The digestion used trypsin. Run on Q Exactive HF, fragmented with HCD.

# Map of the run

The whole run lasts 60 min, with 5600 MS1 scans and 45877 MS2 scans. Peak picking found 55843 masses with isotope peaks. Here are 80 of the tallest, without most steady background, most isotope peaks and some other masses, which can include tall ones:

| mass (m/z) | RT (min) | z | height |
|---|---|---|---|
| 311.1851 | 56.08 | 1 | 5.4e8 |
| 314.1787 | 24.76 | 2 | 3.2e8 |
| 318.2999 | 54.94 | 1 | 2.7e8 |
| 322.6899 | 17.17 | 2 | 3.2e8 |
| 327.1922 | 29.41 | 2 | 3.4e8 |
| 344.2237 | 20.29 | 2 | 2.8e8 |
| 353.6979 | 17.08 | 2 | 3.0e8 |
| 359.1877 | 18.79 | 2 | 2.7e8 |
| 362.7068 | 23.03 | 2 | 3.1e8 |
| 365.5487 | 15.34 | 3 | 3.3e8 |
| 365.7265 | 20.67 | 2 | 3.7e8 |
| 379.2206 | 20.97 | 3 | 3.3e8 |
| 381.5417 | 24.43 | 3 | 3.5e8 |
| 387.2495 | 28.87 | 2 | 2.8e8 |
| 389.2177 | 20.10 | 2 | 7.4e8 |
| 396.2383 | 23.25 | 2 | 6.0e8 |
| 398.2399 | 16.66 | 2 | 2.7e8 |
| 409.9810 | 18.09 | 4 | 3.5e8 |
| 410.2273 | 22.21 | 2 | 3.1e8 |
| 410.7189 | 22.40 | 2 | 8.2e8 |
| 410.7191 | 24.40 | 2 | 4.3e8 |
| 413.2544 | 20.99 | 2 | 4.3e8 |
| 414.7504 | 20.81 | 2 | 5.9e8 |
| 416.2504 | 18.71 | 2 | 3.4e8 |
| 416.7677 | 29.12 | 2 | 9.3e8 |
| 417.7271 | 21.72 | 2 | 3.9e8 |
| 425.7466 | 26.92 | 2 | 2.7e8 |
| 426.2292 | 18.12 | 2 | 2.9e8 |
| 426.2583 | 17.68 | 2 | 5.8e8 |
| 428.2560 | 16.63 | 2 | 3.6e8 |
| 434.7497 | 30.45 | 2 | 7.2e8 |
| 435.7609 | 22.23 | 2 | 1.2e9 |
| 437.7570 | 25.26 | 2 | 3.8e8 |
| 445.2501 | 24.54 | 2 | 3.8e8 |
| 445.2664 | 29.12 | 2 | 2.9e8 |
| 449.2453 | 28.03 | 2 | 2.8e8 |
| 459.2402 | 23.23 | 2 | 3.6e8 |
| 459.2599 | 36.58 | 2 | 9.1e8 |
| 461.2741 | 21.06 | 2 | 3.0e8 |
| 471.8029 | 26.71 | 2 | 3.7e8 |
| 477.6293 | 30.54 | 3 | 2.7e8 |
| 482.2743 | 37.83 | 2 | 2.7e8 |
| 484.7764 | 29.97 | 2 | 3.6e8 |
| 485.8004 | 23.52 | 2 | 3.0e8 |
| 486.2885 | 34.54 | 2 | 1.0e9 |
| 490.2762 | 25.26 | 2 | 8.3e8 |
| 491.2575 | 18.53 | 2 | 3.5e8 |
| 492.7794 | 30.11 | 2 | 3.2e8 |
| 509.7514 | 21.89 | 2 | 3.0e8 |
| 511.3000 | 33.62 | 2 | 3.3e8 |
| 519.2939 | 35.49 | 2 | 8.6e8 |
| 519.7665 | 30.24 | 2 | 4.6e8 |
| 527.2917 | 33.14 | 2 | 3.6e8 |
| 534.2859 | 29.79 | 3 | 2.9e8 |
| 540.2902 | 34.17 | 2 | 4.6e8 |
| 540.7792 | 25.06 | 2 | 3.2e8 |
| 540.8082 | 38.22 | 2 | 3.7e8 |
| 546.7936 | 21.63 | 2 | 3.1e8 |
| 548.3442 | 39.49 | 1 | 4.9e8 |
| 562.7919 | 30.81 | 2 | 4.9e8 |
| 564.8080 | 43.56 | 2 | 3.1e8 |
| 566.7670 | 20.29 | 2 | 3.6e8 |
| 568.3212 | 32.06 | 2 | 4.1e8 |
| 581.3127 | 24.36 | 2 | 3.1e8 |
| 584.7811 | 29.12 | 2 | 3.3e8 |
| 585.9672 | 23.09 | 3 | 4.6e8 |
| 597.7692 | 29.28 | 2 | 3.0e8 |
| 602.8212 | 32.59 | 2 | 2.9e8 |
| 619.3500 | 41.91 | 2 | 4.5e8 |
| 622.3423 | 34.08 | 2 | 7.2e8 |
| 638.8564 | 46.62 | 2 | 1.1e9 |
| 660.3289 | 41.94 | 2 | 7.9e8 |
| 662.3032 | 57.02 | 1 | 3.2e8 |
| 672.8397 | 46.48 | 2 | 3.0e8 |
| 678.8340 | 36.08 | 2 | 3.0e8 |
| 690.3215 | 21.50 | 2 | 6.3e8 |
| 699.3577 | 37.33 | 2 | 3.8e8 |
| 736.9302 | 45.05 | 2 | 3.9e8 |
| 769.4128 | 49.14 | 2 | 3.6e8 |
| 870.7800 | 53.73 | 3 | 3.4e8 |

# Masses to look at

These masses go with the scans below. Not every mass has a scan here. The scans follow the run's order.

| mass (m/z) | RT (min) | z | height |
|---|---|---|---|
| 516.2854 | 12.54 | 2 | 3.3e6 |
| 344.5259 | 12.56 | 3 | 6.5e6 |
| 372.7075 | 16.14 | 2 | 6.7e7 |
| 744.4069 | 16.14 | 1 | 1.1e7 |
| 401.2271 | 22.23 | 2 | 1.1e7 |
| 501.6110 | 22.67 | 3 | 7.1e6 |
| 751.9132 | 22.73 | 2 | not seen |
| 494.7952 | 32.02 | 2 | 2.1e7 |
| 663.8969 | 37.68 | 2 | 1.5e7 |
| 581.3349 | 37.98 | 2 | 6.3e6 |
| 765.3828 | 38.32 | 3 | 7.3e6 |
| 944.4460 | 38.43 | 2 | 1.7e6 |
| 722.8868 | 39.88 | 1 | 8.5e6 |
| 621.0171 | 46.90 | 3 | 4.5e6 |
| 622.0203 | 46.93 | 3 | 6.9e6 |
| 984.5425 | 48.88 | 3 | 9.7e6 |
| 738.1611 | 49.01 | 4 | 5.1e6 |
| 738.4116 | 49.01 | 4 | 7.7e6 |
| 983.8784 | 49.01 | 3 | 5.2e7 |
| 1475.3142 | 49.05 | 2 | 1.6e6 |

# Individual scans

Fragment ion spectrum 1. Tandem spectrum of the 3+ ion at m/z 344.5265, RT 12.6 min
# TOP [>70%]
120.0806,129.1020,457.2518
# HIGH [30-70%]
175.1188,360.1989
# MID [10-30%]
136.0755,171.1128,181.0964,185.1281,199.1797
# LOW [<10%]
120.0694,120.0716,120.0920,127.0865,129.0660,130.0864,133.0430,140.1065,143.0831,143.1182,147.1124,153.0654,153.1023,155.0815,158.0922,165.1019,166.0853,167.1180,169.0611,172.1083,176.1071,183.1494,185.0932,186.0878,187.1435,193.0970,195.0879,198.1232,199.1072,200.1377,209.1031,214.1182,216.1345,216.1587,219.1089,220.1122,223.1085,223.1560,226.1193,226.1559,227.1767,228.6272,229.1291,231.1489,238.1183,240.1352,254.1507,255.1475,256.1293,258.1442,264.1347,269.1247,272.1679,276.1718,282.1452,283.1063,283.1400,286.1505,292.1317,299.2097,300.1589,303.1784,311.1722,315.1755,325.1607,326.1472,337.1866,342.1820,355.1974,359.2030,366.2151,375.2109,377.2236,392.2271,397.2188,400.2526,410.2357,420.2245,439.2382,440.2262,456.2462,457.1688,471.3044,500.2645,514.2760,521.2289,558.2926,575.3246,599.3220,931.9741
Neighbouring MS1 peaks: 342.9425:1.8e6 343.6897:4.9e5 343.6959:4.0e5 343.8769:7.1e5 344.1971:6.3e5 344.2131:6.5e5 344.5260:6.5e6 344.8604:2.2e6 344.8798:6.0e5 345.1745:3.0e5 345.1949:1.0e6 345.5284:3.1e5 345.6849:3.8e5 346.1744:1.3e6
Fragment assignments: 120.08 -> immonium F, 457.25 -> y4, 360.20 -> y3, 175.12 -> y1, 171.11 -> internal-PT-28, 181.10 -> internal-PT-18, 199.11 -> internal-PT, 440.23 -> y4-17, 283.14 -> internal-PGQ, 127.09 -> internal-PG-28, 303.18 -> y2, 158.09 -> y1-17, 155.08 -> internal-PG, 276.17 -> b2, 229.13 -> y4^2+, 286.15 -> y2-17, 186.09 -> internal-GQ, 238.12 -> internal-TPG-18, 226.16 -> internal-KP, 558.29 -> y5, 439.24 -> y4-18, 420.22 -> b8-18^2+, 256.13 -> internal-TPG, 575.32 -> b5
Candidate peptides:
1) FKPTTPGQR [0.98]

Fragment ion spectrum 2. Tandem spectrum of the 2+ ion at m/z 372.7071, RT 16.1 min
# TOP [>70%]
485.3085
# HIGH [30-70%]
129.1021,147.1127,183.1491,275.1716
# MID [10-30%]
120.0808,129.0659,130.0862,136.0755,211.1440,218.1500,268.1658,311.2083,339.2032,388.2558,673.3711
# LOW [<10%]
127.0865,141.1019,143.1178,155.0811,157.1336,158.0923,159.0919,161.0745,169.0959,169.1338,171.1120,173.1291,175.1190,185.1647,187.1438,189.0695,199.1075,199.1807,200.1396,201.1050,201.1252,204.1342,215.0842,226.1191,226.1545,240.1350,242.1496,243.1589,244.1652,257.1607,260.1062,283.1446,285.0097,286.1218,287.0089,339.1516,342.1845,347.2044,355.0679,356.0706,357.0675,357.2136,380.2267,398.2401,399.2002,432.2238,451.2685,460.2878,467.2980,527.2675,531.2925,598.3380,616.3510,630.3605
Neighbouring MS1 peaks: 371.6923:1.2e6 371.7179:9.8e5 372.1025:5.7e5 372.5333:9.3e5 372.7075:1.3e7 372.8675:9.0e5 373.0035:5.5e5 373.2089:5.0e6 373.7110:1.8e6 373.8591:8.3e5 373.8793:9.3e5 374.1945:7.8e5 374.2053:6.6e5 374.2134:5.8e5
Fragment assignments: 485.31 -> y5, 275.17 -> y3, 129.10 -> y1-18, 183.15 -> internal-PI-28, 147.11 -> y1, 129.07 -> b2, 268.17 -> internal-PIG, 388.26 -> y4, 339.20 -> internal-PIGA, 673.37 -> y7, 130.09 -> y1-17, 211.14 -> internal-PI, 218.15 -> y2, 616.35 -> y6, 161.07 -> internal-GM-28, 171.11 -> internal-IG, 143.12 -> internal-IG-28, 260.11 -> b3, 200.14 -> y2-18, 189.07 -> internal-GM, 286.12 -> internal-GMP, 243.16 -> y5^2+, 527.27 -> b6, 242.15 -> internal-IGA, 339.15 -> b4-18, 342.18 -> internal-MPI, 257.16 -> y3-18, 201.13 -> y2-17
Candidate peptides:
1) AGMPIGAK [0.98]

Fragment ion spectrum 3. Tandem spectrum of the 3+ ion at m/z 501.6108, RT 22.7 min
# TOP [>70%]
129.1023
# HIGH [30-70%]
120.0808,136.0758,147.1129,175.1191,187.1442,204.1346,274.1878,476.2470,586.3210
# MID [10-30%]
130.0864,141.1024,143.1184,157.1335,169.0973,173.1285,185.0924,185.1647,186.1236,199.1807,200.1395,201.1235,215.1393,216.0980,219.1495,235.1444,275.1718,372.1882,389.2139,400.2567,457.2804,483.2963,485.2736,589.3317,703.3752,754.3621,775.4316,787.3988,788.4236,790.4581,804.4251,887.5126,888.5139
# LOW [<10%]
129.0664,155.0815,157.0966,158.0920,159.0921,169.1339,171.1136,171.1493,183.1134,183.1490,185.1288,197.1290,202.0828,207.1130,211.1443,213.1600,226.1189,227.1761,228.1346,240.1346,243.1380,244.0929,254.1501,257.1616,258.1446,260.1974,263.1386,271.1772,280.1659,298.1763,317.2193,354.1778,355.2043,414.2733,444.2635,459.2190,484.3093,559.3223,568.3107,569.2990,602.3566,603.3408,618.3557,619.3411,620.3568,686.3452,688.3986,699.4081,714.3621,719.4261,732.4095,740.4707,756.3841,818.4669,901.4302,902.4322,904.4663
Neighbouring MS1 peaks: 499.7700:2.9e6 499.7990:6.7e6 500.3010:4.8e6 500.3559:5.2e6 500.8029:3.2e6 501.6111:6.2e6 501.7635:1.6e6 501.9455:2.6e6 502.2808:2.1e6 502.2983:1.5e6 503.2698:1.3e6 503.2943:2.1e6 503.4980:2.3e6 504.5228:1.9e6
Fragment assignments: 129.10 -> y1-18, 187.14 -> a2, 204.13 -> y2, 476.25 -> y5, 147.11 -> y1, 586.32 -> b5, 703.38 -> y7, 589.33 -> y6, 130.09 -> y1-17, 804.43 -> y8, 215.14 -> b2, 275.17 -> y3, 186.12 -> y2-18, 389.21 -> y4, 372.19 -> y4-17, 457.28 -> b4, 787.40 -> y8-17, 485.27 -> internal-LKNE, 686.35 -> y7-17, 699.41 -> b6, 257.16 -> y3-18, 197.13 -> b2-18, 258.14 -> y3-17, 568.31 -> b5-18, 569.30 -> b5-17, 459.22 -> y5-17
Candidate peptides:
1) TLKNEITNLSNAGK [0.99]

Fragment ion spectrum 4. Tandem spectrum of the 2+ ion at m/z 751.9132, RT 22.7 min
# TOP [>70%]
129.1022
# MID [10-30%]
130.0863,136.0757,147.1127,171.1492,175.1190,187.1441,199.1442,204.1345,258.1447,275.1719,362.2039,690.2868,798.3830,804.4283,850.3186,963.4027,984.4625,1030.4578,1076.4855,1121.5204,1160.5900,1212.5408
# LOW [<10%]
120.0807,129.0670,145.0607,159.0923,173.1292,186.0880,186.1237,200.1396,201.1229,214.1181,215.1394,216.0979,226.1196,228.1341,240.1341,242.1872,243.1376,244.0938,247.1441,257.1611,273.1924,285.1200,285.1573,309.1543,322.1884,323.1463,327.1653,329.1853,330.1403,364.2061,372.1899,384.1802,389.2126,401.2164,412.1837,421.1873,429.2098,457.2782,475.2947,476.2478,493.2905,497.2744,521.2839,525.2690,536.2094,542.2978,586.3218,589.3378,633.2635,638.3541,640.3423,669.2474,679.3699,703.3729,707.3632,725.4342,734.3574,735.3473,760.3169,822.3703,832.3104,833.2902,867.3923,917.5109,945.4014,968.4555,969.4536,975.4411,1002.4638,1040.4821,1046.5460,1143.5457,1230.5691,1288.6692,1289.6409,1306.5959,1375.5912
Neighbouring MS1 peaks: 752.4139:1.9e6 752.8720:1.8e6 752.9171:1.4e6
The same neutral mass as scan 3, at another charge and at about the same time. The peaks in common include that scan's y1, y2, y3, y4, y5, y6, y7 and y8.
Fragment assignments: 129.10 -> y1-18, 147.11 -> y1, 187.14 -> a2, 130.09 -> y1-17, 258.14 -> y3-17, 1160.59 -> y11, 804.43 -> y8, 275.17 -> y3, 204.13 -> y2, 476.25 -> y5, 330.14 -> internal-SNAG, 429.21 -> internal-NLSN, 257.16 -> y3-18, 215.14 -> b2, 917.51 -> y9, 1046.55 -> y10, 186.12 -> y2-18, 457.28 -> b4, 703.37 -> y7, 586.32 -> b5, 589.34 -> y6, 389.21 -> y4, 1288.67 -> y12, 329.19 -> internal-ITN, 372.19 -> y4-17
Candidate peptides:
1) TLKNEITNLSNAGK [0.99]

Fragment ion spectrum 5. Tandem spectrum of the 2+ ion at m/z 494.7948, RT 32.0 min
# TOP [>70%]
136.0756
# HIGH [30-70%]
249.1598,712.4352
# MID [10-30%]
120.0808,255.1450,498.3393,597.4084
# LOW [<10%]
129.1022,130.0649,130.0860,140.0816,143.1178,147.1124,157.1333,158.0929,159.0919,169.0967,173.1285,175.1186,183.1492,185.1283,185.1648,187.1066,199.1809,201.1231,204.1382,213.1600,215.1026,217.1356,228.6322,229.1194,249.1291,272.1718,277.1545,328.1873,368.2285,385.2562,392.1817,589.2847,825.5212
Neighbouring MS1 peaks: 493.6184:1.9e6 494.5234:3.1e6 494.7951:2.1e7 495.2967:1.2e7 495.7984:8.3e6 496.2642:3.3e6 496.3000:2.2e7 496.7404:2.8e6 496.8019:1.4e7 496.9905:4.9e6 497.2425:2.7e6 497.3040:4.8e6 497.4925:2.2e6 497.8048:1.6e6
Fragment assignments: 136.08 -> immonium Y, 249.16 -> a2, 712.44 -> y6, 597.41 -> y5, 498.34 -> y4, 255.15 -> y2-17, 272.17 -> y2, 175.12 -> y1, 277.15 -> b2, 392.18 -> b3, 328.19 -> internal-IDV, 385.26 -> y3, 201.12 -> internal-ID-28, 215.10 -> internal-DV, 187.11 -> internal-DV-28, 825.52 -> y7, 185.16 -> internal-VI-28, 158.09 -> y1-17, 229.12 -> internal-ID, 368.23 -> y3-17, 213.16 -> internal-VI
Candidate peptides:
1) YIDVIIPR [0.99]

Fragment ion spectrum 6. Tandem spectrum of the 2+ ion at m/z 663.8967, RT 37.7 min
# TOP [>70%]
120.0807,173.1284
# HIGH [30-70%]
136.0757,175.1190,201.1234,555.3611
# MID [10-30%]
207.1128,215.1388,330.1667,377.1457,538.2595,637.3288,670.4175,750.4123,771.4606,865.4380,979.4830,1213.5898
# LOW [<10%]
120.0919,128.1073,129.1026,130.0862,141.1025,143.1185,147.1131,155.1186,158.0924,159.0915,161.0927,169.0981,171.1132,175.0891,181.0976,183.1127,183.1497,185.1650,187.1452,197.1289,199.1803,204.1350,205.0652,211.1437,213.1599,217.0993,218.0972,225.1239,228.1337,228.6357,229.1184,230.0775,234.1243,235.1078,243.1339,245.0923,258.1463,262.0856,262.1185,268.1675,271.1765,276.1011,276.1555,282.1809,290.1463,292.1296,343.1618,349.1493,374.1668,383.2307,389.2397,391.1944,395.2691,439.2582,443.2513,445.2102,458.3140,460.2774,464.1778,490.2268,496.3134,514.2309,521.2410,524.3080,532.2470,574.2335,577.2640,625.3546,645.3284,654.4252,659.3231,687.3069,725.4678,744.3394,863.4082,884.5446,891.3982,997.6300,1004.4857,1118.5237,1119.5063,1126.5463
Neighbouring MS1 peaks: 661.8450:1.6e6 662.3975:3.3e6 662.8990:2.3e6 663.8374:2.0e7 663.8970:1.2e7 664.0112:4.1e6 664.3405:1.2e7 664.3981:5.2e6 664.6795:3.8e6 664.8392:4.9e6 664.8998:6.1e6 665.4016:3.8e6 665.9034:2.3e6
Fragment assignments: 173.13 -> a2, 201.12 -> b2, 330.17 -> b3, 670.42 -> y6, 771.46 -> y7, 183.11 -> b2-18, 129.10 -> y1-18, 282.18 -> internal-PIA, 884.54 -> y8, 443.25 -> b4, 147.11 -> y1, 460.28 -> y4, 130.09 -> y1-17, 383.23 -> internal-TPIA, 258.15 -> y2-18, 389.24 -> y3, 276.16 -> y2, 997.63 -> y9, 524.31 -> internal-PIAIE
Candidate peptides:
1) SIELITPIAIEK [0.99]

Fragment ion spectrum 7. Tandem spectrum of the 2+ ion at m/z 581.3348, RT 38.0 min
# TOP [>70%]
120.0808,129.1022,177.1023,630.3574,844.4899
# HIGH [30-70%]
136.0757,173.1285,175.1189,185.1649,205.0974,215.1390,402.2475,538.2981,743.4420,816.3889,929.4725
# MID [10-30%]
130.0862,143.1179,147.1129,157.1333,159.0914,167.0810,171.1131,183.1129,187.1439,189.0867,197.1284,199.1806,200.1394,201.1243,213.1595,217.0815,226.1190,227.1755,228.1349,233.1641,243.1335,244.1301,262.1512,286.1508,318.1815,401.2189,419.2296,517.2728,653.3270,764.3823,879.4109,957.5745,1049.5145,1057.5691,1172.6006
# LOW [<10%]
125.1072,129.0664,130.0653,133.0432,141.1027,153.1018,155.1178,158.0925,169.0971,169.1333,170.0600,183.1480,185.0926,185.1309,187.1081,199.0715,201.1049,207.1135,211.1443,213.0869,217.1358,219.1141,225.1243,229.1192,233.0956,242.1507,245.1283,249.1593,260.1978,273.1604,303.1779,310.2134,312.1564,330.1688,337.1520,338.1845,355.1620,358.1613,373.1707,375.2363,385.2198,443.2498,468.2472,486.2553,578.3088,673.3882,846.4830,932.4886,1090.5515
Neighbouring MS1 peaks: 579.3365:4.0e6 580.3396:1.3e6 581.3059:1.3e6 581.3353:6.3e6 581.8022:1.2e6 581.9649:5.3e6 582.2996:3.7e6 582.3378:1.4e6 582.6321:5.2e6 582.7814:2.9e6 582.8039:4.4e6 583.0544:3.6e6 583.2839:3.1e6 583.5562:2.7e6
Fragment assignments: 120.08 -> immonium F, 844.49 -> y7, 177.10 -> a2, 630.36 -> y5, 175.12 -> y1, 743.44 -> y6, 402.25 -> y3, 205.10 -> b2, 517.27 -> y4, 401.22 -> b4-18, 318.18 -> b3, 957.57 -> y8, 419.23 -> b4, 286.15 -> y2-17, 158.09 -> y1-17, 303.18 -> y2, 385.22 -> y3-17, 443.25 -> internal-TILD
Candidate peptides:
1) GFITILDVQR [0.99]

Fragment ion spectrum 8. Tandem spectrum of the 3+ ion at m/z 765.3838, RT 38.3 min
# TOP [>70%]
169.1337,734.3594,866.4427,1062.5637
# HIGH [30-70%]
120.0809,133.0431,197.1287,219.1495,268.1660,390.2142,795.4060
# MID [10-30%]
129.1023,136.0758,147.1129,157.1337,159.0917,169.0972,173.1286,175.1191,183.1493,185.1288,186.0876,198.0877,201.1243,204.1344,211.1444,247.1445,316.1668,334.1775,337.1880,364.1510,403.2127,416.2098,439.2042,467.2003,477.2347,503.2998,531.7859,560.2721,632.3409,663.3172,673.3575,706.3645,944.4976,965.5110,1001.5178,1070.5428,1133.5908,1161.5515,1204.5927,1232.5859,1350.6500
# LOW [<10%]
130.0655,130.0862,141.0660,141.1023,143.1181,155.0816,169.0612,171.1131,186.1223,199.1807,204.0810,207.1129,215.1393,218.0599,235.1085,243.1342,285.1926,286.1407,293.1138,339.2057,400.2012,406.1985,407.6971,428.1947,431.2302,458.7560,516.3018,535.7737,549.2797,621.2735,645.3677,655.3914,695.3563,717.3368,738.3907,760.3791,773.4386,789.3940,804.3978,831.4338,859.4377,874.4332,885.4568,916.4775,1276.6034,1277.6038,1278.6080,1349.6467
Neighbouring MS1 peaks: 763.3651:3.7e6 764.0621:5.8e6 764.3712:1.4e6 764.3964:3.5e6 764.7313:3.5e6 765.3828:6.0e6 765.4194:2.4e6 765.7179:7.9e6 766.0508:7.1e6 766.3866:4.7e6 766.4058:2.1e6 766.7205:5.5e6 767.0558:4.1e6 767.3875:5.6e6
Fragment assignments: 1062.56 -> y9, 734.36 -> b8, 169.13 -> internal-PV-28, 866.44 -> y7, 268.17 -> internal-PGL, 133.04 -> immonium C(cam), 390.21 -> y3, 197.13 -> internal-PV, 795.41 -> y6, 204.13 -> y2, 129.10 -> y1-18, 673.36 -> internal-PVAYEL, 965.51 -> y8, 1001.52 -> b11, 183.15 -> internal-LP-28, 560.27 -> internal-PVAYE, 467.20 -> b5, 503.30 -> y4, 136.08 -> immonium Y, 1232.59 -> b13, 531.79 -> y9^2+, 706.36 -> a8, 632.34 -> y5, 944.50 -> b10, 147.11 -> y1, 211.14 -> internal-LP, 1133.59 -> y10, 159.09 -> immonium W, 364.15 -> internal-AYE, 1161.55 -> b12, 1204.59 -> a13, 334.18 -> internal-VAY, 416.21 -> b9^2+, 1350.65 -> y12, 186.09 -> b2, 477.23 -> internal-AYEL, 169.10 -> internal-AP, 439.20 -> a5, 717.34 -> b8-17, 1278.61 -> y11-17 2nd isotope, 141.10 -> internal-AP-28, 406.20 -> internal-YEL, 130.09 -> y1-17, 235.11 -> internal-AY, 218.06 -> internal-GC[Carbamidomethyl], 143.12 -> internal-GL-28, 431.23 -> internal-PVAY, 293.11 -> internal-YE, 621.27 -> b7, 243.13 -> internal-EL, 215.14 -> internal-EL-28, 1277.60 -> y11-17 isotope, 207.11 -> internal-AY-28, 155.08 -> internal-PG, 169.06 -> b2-17, 407.70 -> b9-17^2+, 171.11 -> internal-GL, 428.19 -> internal-PLGC[Carbamidomethyl], 186.12 -> y2-18, 339.21 -> internal-APVA, 1276.60 -> y11-17
Candidate peptides:
1) ANSGHPGLPLGC[Carbamidomethyl]APVAYELWGK [0.99]

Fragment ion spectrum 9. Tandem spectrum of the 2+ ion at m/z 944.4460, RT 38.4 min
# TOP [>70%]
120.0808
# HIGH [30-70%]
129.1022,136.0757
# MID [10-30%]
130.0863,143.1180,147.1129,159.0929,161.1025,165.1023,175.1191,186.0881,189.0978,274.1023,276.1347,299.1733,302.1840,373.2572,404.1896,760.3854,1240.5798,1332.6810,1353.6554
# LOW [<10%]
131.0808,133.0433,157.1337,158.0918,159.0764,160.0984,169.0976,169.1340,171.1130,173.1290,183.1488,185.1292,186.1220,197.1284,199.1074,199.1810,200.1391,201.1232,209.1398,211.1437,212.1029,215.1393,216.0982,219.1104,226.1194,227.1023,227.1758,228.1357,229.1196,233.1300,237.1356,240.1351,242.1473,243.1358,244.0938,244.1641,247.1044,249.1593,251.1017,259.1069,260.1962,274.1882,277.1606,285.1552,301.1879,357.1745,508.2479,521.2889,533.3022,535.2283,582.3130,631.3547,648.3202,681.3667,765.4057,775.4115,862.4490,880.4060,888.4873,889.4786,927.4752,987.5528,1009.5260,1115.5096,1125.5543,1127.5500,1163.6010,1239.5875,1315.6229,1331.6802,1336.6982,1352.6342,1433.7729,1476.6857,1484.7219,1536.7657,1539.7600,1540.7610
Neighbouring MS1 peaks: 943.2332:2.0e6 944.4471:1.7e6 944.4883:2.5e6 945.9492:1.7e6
Fragment assignments: 120.08 -> immonium F, 129.10 -> y1-18, 276.13 -> b2, 147.11 -> y1, 404.19 -> b3, 274.10 -> internal-SDA, 130.09 -> y1-17, 533.30 -> y5, 1239.59 -> b10, 1009.53 -> y9, 648.32 -> b5, 259.11 -> b2-17, 862.45 -> y8, 535.23 -> b4, 1352.63 -> y12, 260.20 -> y2
Candidate peptides:
1) FQQMIDDFTLDSDAIK selected as M+1 [0.99]

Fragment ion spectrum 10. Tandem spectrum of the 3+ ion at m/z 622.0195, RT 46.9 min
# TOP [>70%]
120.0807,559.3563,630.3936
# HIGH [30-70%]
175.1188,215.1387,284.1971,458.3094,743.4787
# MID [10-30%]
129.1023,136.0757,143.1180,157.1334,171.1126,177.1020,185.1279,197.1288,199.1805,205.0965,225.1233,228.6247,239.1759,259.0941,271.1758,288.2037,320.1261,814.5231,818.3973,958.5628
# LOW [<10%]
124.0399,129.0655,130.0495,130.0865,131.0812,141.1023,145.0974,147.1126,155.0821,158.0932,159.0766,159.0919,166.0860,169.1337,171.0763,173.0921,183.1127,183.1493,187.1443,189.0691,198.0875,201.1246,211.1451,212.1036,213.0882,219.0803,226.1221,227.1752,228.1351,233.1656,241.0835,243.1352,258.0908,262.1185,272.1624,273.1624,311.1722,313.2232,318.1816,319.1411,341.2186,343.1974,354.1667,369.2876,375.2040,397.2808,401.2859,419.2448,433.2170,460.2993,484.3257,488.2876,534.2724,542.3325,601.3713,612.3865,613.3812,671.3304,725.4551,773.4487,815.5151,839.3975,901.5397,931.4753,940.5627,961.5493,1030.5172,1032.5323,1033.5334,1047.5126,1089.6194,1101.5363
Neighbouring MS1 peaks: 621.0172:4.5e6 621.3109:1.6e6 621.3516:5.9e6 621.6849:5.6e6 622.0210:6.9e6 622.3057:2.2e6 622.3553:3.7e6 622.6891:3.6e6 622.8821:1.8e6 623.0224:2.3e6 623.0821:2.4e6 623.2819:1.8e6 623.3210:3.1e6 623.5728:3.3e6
Fragment assignments: 630.39 -> y6, 120.08 -> immonium F, 559.36 -> y5, 175.12 -> y1, 458.31 -> y4, 284.20 -> b3, 743.48 -> y7, 157.13 -> internal-AI-28, 177.10 -> internal-GF-28, 199.18 -> internal-II-28, 171.11 -> b2, 958.56 -> y10, 185.13 -> internal-AI, 205.10 -> internal-GF, 143.12 -> a2, 814.52 -> y8, 288.20 -> y2, 271.18 -> y2-17, 369.29 -> a4, 612.39 -> y6-18, 227.18 -> internal-II, 397.28 -> b4, 401.29 -> y3, 901.54 -> y9, 272.16 -> internal-SAI, 341.22 -> internal-GIIG, 173.09 -> internal-AT, 940.56 -> y10-18, 601.37 -> b6, 159.08 -> internal-SA, 319.14 -> internal-FGN, 1089.62 -> y11, 262.12 -> internal-GFG, 158.09 -> y1-17, 145.10 -> internal-AT-28, 542.33 -> y5-17, 343.20 -> internal-SAIA, 375.20 -> internal-IGFG, 318.18 -> internal-IGF, 189.07 -> internal-MG, 1101.54 -> b12-17, 155.08 -> internal-AT-18, 131.08 -> internal-SA-28
Candidate peptides:
1) LGIIGFGNMGSAIATGLIR selected as M+3 [0.98]

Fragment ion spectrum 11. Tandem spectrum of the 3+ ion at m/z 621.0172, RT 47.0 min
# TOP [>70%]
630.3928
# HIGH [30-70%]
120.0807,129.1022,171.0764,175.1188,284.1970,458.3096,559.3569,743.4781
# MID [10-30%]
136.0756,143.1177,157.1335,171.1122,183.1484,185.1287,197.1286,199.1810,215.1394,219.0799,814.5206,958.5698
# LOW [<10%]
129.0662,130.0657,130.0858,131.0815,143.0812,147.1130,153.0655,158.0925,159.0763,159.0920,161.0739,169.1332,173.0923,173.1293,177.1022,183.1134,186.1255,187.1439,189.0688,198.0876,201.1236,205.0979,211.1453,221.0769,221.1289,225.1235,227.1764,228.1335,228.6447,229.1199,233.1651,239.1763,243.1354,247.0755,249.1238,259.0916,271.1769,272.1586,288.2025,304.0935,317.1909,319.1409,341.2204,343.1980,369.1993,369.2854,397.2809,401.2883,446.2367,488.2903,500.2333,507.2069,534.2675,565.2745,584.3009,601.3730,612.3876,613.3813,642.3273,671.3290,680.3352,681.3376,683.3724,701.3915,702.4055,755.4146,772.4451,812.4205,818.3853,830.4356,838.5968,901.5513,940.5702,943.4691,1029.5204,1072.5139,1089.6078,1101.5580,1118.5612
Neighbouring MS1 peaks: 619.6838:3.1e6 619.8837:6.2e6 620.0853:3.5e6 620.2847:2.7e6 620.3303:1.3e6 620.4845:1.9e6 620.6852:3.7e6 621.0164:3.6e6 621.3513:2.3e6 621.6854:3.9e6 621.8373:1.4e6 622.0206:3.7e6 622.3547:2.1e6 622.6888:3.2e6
Fragment assignments: 630.39 -> y6, 120.08 -> immonium F, 559.36 -> y5, 175.12 -> y1, 458.31 -> y4, 284.20 -> b3, 743.48 -> y7, 958.57 -> y10, 157.13 -> internal-AI-28, 171.11 -> b2, 814.52 -> y8, 185.13 -> internal-AI, 199.18 -> internal-II-28, 143.12 -> a2, 901.55 -> y9, 612.39 -> y6-18, 177.10 -> internal-GF-28, 161.07 -> internal-MG-28, 271.18 -> y2-17, 940.57 -> y10-18, 369.29 -> a4, 397.28 -> b4, 205.10 -> internal-GF, 288.20 -> y2, 227.18 -> internal-II, 159.08 -> internal-SA, 1029.52 -> b11-18, 158.09 -> y1-17, 401.29 -> y3, 272.16 -> internal-SAI, 601.37 -> b6, 755.41 -> b8-17, 189.07 -> internal-MG, 341.22 -> internal-GIIG, 772.45 -> b8, 343.20 -> internal-SAIA, 173.09 -> internal-AT, 1118.56 -> b12, 131.08 -> internal-SA-28, 943.47 -> b10-17, 319.14 -> internal-FGN, 1089.61 -> y11
Candidate peptides:
1) LGIIGFGNMGSAIATGLIR [0.99]

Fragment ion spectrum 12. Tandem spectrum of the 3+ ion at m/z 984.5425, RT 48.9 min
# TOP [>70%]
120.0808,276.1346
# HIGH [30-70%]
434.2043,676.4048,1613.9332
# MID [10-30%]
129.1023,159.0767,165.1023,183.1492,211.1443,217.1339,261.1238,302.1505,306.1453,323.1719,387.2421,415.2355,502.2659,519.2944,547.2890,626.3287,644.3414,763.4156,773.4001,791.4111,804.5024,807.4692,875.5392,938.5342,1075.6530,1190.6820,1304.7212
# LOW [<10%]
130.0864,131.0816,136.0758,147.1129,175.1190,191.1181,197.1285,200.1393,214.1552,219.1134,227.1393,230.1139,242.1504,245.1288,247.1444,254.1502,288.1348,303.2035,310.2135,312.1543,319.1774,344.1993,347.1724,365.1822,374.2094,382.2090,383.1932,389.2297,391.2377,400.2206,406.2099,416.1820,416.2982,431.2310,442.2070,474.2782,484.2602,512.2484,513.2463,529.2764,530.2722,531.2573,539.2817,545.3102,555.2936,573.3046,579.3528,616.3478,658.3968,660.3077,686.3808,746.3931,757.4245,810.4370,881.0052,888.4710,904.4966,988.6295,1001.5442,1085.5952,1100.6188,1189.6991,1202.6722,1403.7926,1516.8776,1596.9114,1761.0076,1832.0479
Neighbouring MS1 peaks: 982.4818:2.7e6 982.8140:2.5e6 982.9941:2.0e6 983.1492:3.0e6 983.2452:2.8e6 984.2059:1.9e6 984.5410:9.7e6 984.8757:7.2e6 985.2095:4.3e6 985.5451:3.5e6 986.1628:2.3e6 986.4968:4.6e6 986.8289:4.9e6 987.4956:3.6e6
Fragment assignments: 120.08 -> immonium F, 276.13 -> internal-FQ, 676.40 -> y6, 1613.93 -> y15, 434.20 -> b4, 1075.65 -> y10, 306.15 -> b3, 644.34 -> b6, 1304.72 -> y12, 302.15 -> internal-PFG, 547.29 -> b5, 791.41 -> b7, 502.27 -> internal-PFGLS, 415.24 -> internal-LPFG, 1190.68 -> y11, 807.47 -> y15^2+, 211.14 -> internal-LP, 217.13 -> internal-PF-28, 804.50 -> y7, 159.08 -> b2, 129.10 -> y1-18, 875.54 -> y8, 519.29 -> a5, 261.12 -> internal-PY, 626.33 -> b6-18, 183.15 -> internal-LP-28, 763.42 -> a7, 773.40 -> b7-18, 1761.01 -> y16, 245.13 -> internal-PF, 616.35 -> a6, 573.30 -> internal-PFGLSA, 1202.67 -> y23^2+, 529.28 -> b5-18, 1403.79 -> y13, 214.16 -> internal-QL-28, 131.08 -> a2, 242.15 -> internal-QL, 303.20 -> y3, 230.11 -> internal-SAA, 147.11 -> y1, 136.08 -> immonium Y, 347.17 -> internal-AFQ, 416.18 -> internal-VNN[Deamidated]S, 374.21 -> internal-PYL, 579.35 -> y5, 1596.91 -> y15-17, 988.63 -> y9, 539.28 -> internal-PLVNN[Deamidated], 1832.05 -> y17, 310.21 -> internal-PLV, 881.01 -> y16^2+, 406.21 -> a4, 219.11 -> internal-AF, 288.13 -> b3-18, 431.23 -> internal-PYLG, 191.12 -> internal-AF-28, 1516.88 -> y14, 200.14 -> internal-AK, 130.09 -> y1-17
Candidate peptides:
1) SAFQLPFGLSAAFPLVNN[Deamidated]SIAKPYLGVK selected as M+1 [0.60]
2) SAFQLPFGLSAAFPLVN[Deamidated]NSIAKPYLGVK selected as M+1 [0.30]

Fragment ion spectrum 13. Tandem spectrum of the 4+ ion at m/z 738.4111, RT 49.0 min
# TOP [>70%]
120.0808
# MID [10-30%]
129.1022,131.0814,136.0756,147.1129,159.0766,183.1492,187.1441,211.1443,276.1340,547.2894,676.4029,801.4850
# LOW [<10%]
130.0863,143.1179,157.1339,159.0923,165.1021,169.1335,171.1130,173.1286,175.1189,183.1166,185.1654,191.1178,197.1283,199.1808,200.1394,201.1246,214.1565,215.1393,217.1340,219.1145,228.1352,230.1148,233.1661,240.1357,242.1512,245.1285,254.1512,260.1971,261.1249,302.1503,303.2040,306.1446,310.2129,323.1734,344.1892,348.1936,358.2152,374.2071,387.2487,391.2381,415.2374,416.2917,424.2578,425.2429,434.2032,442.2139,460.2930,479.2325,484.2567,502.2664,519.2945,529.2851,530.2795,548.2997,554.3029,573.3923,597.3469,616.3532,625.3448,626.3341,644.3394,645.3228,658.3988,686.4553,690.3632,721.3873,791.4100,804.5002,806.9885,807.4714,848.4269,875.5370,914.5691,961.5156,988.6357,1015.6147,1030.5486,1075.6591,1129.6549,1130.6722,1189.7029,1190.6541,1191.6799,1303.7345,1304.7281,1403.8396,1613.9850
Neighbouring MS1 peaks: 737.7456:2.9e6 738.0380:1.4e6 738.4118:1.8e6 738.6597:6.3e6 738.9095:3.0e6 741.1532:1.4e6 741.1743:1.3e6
Fragment assignments: 120.08 -> immonium F, 211.14 -> internal-LP, 183.15 -> internal-LP-28, 676.40 -> y6, 129.10 -> y1-18, 276.13 -> internal-FQ, 136.08 -> immonium Y, 147.11 -> y1, 159.08 -> b2, 131.08 -> a2, 547.29 -> b5, 217.13 -> internal-PF-28, 1304.73 -> y12 isotope, 875.54 -> y8, 310.21 -> internal-PLV, 302.15 -> internal-PFG, 434.20 -> b4, 245.13 -> internal-PF, 303.20 -> y3, 848.43 -> b8, 1303.73 -> y12, 230.11 -> internal-SAA, 415.24 -> internal-LPFG, 130.09 -> y1-17, 502.27 -> internal-PFGLS, 644.34 -> b6, 1075.66 -> y10, 201.12 -> internal-LS, 261.12 -> internal-PY, 306.14 -> b3, 191.12 -> internal-AF-28, 804.50 -> y7, 143.12 -> internal-GL-28, 200.14 -> internal-AK, 1189.70 -> y11, 173.13 -> internal-LS-28, 416.29 -> y4, 791.41 -> b7, 626.33 -> b6-18, 961.52 -> b9, 374.21 -> internal-PYL, 171.11 -> internal-GL, 519.29 -> a5, 1030.55 -> b10-18, 988.64 -> y9, 358.22 -> internal-LPF, 242.15 -> internal-QL, 424.26 -> internal-PLVN, 529.29 -> b5-18, 219.11 -> internal-AF, 806.99 -> y15^2+, 214.16 -> internal-QL-28
Candidate peptides:
1) SAFQLPFGLSAAFPLVNNSIAKPYLGVK selected as M+1 [0.85]
2) SAFQLPFGLSAAFPLVN[Deamidated]NSIAKPYLGVK [0.10]
Either deamidation, or the instrument picked a heavier isotope.

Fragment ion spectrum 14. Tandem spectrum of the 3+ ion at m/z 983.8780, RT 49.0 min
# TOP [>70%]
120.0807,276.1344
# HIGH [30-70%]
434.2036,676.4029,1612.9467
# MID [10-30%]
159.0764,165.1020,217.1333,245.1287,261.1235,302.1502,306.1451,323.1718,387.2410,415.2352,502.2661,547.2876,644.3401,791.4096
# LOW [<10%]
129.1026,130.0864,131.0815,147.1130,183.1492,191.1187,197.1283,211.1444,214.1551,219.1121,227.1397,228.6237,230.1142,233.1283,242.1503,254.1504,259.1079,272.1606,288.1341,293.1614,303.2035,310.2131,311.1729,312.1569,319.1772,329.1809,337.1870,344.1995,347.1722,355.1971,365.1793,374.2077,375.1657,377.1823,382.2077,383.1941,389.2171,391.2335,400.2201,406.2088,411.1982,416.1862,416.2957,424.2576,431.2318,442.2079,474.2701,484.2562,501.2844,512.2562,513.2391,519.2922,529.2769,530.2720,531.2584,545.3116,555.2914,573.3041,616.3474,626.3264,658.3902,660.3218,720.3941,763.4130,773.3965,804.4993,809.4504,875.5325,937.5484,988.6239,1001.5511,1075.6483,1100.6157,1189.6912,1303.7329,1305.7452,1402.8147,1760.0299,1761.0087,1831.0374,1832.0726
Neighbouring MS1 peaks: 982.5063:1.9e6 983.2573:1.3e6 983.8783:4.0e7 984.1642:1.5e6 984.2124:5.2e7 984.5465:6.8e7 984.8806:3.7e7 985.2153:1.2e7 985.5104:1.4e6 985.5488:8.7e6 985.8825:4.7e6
Fragment assignments: 120.08 -> immonium F, 276.13 -> internal-FQ, 676.40 -> y6, 1612.95 -> y15, 434.20 -> b4, 302.15 -> internal-PFG, 306.15 -> b3, 547.29 -> b5, 644.34 -> b6, 415.24 -> internal-LPFG, 502.27 -> internal-PFGLS, 217.13 -> internal-PF-28, 791.41 -> b7, 159.08 -> b2, 261.12 -> internal-PY, 245.13 -> internal-PF, 214.16 -> internal-QL-28, 1303.73 -> y12, 519.29 -> a5, 875.53 -> y8, 303.20 -> y3, 529.28 -> b5-18, 804.50 -> y7, 131.08 -> a2, 416.19 -> b4-18, 626.33 -> b6-18, 763.41 -> a7, 616.35 -> a6, 254.15 -> internal-LSA-18, 242.15 -> internal-QL, 211.14 -> internal-LP, 183.15 -> internal-LP-28, 230.11 -> internal-SAA, 1760.03 -> y16, 374.21 -> internal-PYL, 129.10 -> y1-18, 147.11 -> y1, 347.17 -> internal-AFQ, 773.40 -> b7-18, 573.30 -> internal-PFGLSA, 406.21 -> a4, 191.12 -> internal-AF-28, 1402.81 -> y13, 1075.65 -> y10, 431.23 -> internal-PYLG, 310.21 -> internal-PLV, 1189.69 -> y11, 389.22 -> internal-FQL, 288.13 -> b3-18, 329.18 -> internal-GLSA, 219.11 -> internal-AF, 1831.04 -> y17, 130.09 -> y1-17, 272.16 -> internal-LSA, 988.62 -> y9, 233.13 -> internal-PY-28, 424.26 -> internal-PLVN, 377.18 -> internal-SAAF
Candidate peptides:
1) SAFQLPFGLSAAFPLVNNSIAKPYLGVK [0.99]

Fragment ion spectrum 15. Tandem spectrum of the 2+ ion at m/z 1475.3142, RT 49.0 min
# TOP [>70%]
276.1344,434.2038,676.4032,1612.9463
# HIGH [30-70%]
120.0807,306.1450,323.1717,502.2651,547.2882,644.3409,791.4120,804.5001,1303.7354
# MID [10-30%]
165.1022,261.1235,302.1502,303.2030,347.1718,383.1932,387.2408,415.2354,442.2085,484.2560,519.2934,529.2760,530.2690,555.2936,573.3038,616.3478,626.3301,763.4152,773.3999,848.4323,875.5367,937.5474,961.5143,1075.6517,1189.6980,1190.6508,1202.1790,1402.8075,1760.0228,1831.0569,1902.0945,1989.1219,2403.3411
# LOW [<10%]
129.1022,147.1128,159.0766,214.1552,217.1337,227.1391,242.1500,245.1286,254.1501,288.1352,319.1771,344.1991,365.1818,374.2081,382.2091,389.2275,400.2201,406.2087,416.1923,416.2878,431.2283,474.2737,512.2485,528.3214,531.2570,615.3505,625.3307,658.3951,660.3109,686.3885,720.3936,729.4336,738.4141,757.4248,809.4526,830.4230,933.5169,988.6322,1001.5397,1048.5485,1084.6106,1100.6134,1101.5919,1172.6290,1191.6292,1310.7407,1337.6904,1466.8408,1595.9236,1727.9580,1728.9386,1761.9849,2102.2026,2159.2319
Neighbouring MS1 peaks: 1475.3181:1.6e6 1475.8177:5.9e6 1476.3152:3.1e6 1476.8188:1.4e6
Same neutral mass as scan 14, in a different charge state and at about the same time. Recurring here: scan 14's y8, y10, y11, y12, y13, y15, y16 and y17.
Fragment assignments: 1612.95 -> y15, 676.40 -> y6, 276.13 -> internal-FQ, 434.20 -> b4, 120.08 -> immonium F, 547.29 -> b5, 502.27 -> internal-PFGLS, 306.15 -> b3, 644.34 -> b6, 791.41 -> b7, 1303.74 -> y12, 804.50 -> y7, 1760.02 -> y16, 875.54 -> y8, 415.24 -> internal-LPFG, 302.15 -> internal-PFG, 1989.12 -> y19, 519.29 -> a5, 2403.34 -> y23, 1831.06 -> y17, 961.51 -> b9, 529.28 -> b5-18, 848.43 -> b8, 573.30 -> internal-PFGLSA, 261.12 -> internal-PY, 763.42 -> a7, 616.35 -> a6, 626.33 -> b6-18, 1189.70 -> y11, 303.20 -> y3, 1402.81 -> y13, 773.40 -> b7-18, 1075.65 -> y10, 1902.09 -> y18, 1202.18 -> y23^2+, 347.17 -> internal-AFQ, 242.15 -> internal-QL, 416.29 -> y4, 416.19 -> b4-18, 1595.92 -> y15-17, 245.13 -> internal-PF, 374.21 -> internal-PYL, 406.21 -> a4, 217.13 -> internal-PF-28, 431.23 -> internal-PYLG, 1337.69 -> b13, 214.16 -> internal-QL-28, 159.08 -> b2, 2159.23 -> y21, 129.10 -> y1-18, 625.33 -> internal-PLVNNS, 1048.55 -> b10, 2102.20 -> y20, 147.11 -> y1, 933.52 -> a9, 830.42 -> b8-18, 288.14 -> b3-18
Candidate peptides:
1) SAFQLPFGLSAAFPLVNNSIAKPYLGVK [0.99]

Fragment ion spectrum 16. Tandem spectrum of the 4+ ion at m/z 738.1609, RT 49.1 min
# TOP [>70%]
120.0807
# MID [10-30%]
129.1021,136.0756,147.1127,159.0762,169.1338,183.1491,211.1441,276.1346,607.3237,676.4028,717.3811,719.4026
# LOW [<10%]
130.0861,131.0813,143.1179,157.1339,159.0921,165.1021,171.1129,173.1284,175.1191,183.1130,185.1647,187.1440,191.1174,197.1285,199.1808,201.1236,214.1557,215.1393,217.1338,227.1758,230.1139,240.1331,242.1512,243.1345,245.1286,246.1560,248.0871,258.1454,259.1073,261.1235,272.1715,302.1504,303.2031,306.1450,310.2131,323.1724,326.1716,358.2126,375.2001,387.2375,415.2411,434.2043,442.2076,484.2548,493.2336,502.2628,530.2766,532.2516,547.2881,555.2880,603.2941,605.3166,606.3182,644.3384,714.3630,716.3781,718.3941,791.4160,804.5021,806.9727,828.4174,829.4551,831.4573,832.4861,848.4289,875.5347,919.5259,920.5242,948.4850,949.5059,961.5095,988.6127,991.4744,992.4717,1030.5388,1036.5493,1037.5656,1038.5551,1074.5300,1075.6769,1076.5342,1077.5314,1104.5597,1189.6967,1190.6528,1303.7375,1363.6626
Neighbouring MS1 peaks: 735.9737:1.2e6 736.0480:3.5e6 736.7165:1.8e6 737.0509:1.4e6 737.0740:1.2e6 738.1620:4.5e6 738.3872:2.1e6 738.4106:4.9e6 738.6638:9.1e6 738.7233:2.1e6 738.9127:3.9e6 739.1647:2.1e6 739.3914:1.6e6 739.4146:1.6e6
The same neutral mass as scan 15, in a different charge state and at about the same time. Shared peaks include scan 15's b9, y1, y3, y6, y7, y8, y11 and y12.
Fragment assignments: 120.08 -> immonium F, 676.40 -> y6, 129.10 -> y1-18, 136.08 -> immonium Y, 147.11 -> y1, 159.08 -> b2, 131.08 -> a2, 875.53 -> y8, 547.29 -> b5, 302.15 -> internal-PFG, 434.20 -> b4, 1303.74 -> y12, 230.11 -> internal-SAA, 848.43 -> b8, 306.15 -> b3, 258.15 -> internal-GLS, 303.20 -> y3, 310.21 -> internal-PLV, 644.34 -> b6, 502.26 -> internal-PFGLS, 130.09 -> y1-17, 804.50 -> y7, 806.97 -> y15^2+, 240.13 -> internal-GLS-18, 791.42 -> b7, 961.51 -> b9, 1030.54 -> b10-18, 988.61 -> y9, 1189.70 -> y11, 358.21 -> internal-LPF
Candidate peptides:
1) SAFQLPFGLSAAFPLVNNSIAKPYLGVK [0.99]

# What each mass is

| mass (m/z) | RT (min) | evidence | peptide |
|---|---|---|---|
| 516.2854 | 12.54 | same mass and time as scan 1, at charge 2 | FKPTTPGQR |
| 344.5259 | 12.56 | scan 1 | FKPTTPGQR |
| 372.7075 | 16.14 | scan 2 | AGMPIGAK |
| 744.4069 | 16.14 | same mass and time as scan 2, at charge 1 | AGMPIGAK |
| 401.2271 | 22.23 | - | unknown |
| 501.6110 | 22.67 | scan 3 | TLKNEITNLSNAGK |
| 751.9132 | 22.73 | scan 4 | TLKNEITNLSNAGK |
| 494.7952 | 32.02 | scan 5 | YIDVIIPR |
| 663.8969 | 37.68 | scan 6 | SIELITPIAIEK |
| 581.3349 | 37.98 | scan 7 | GFITILDVQR |
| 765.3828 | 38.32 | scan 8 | ANSGHPGLPLGC[Carbamidomethyl]APVAYELWGK |
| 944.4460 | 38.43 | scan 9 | FQQMIDDFTLDSDAIK selected as M+1 |
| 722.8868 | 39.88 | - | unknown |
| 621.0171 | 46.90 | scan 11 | LGIIGFGNMGSAIATGLIR |
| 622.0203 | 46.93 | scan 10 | LGIIGFGNMGSAIATGLIR selected as M+3 |
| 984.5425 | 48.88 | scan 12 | SAFQLPFGLSAAFPLVNN[Deamidated]SIAKPYLGVK selected as M+1 (uncertain) |
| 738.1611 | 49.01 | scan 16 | SAFQLPFGLSAAFPLVNNSIAKPYLGVK |
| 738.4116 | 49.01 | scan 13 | SAFQLPFGLSAAFPLVNNSIAKPYLGVK selected as M+1 |
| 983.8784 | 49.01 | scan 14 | SAFQLPFGLSAAFPLVNNSIAKPYLGVK |
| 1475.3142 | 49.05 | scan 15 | SAFQLPFGLSAAFPLVNNSIAKPYLGVK |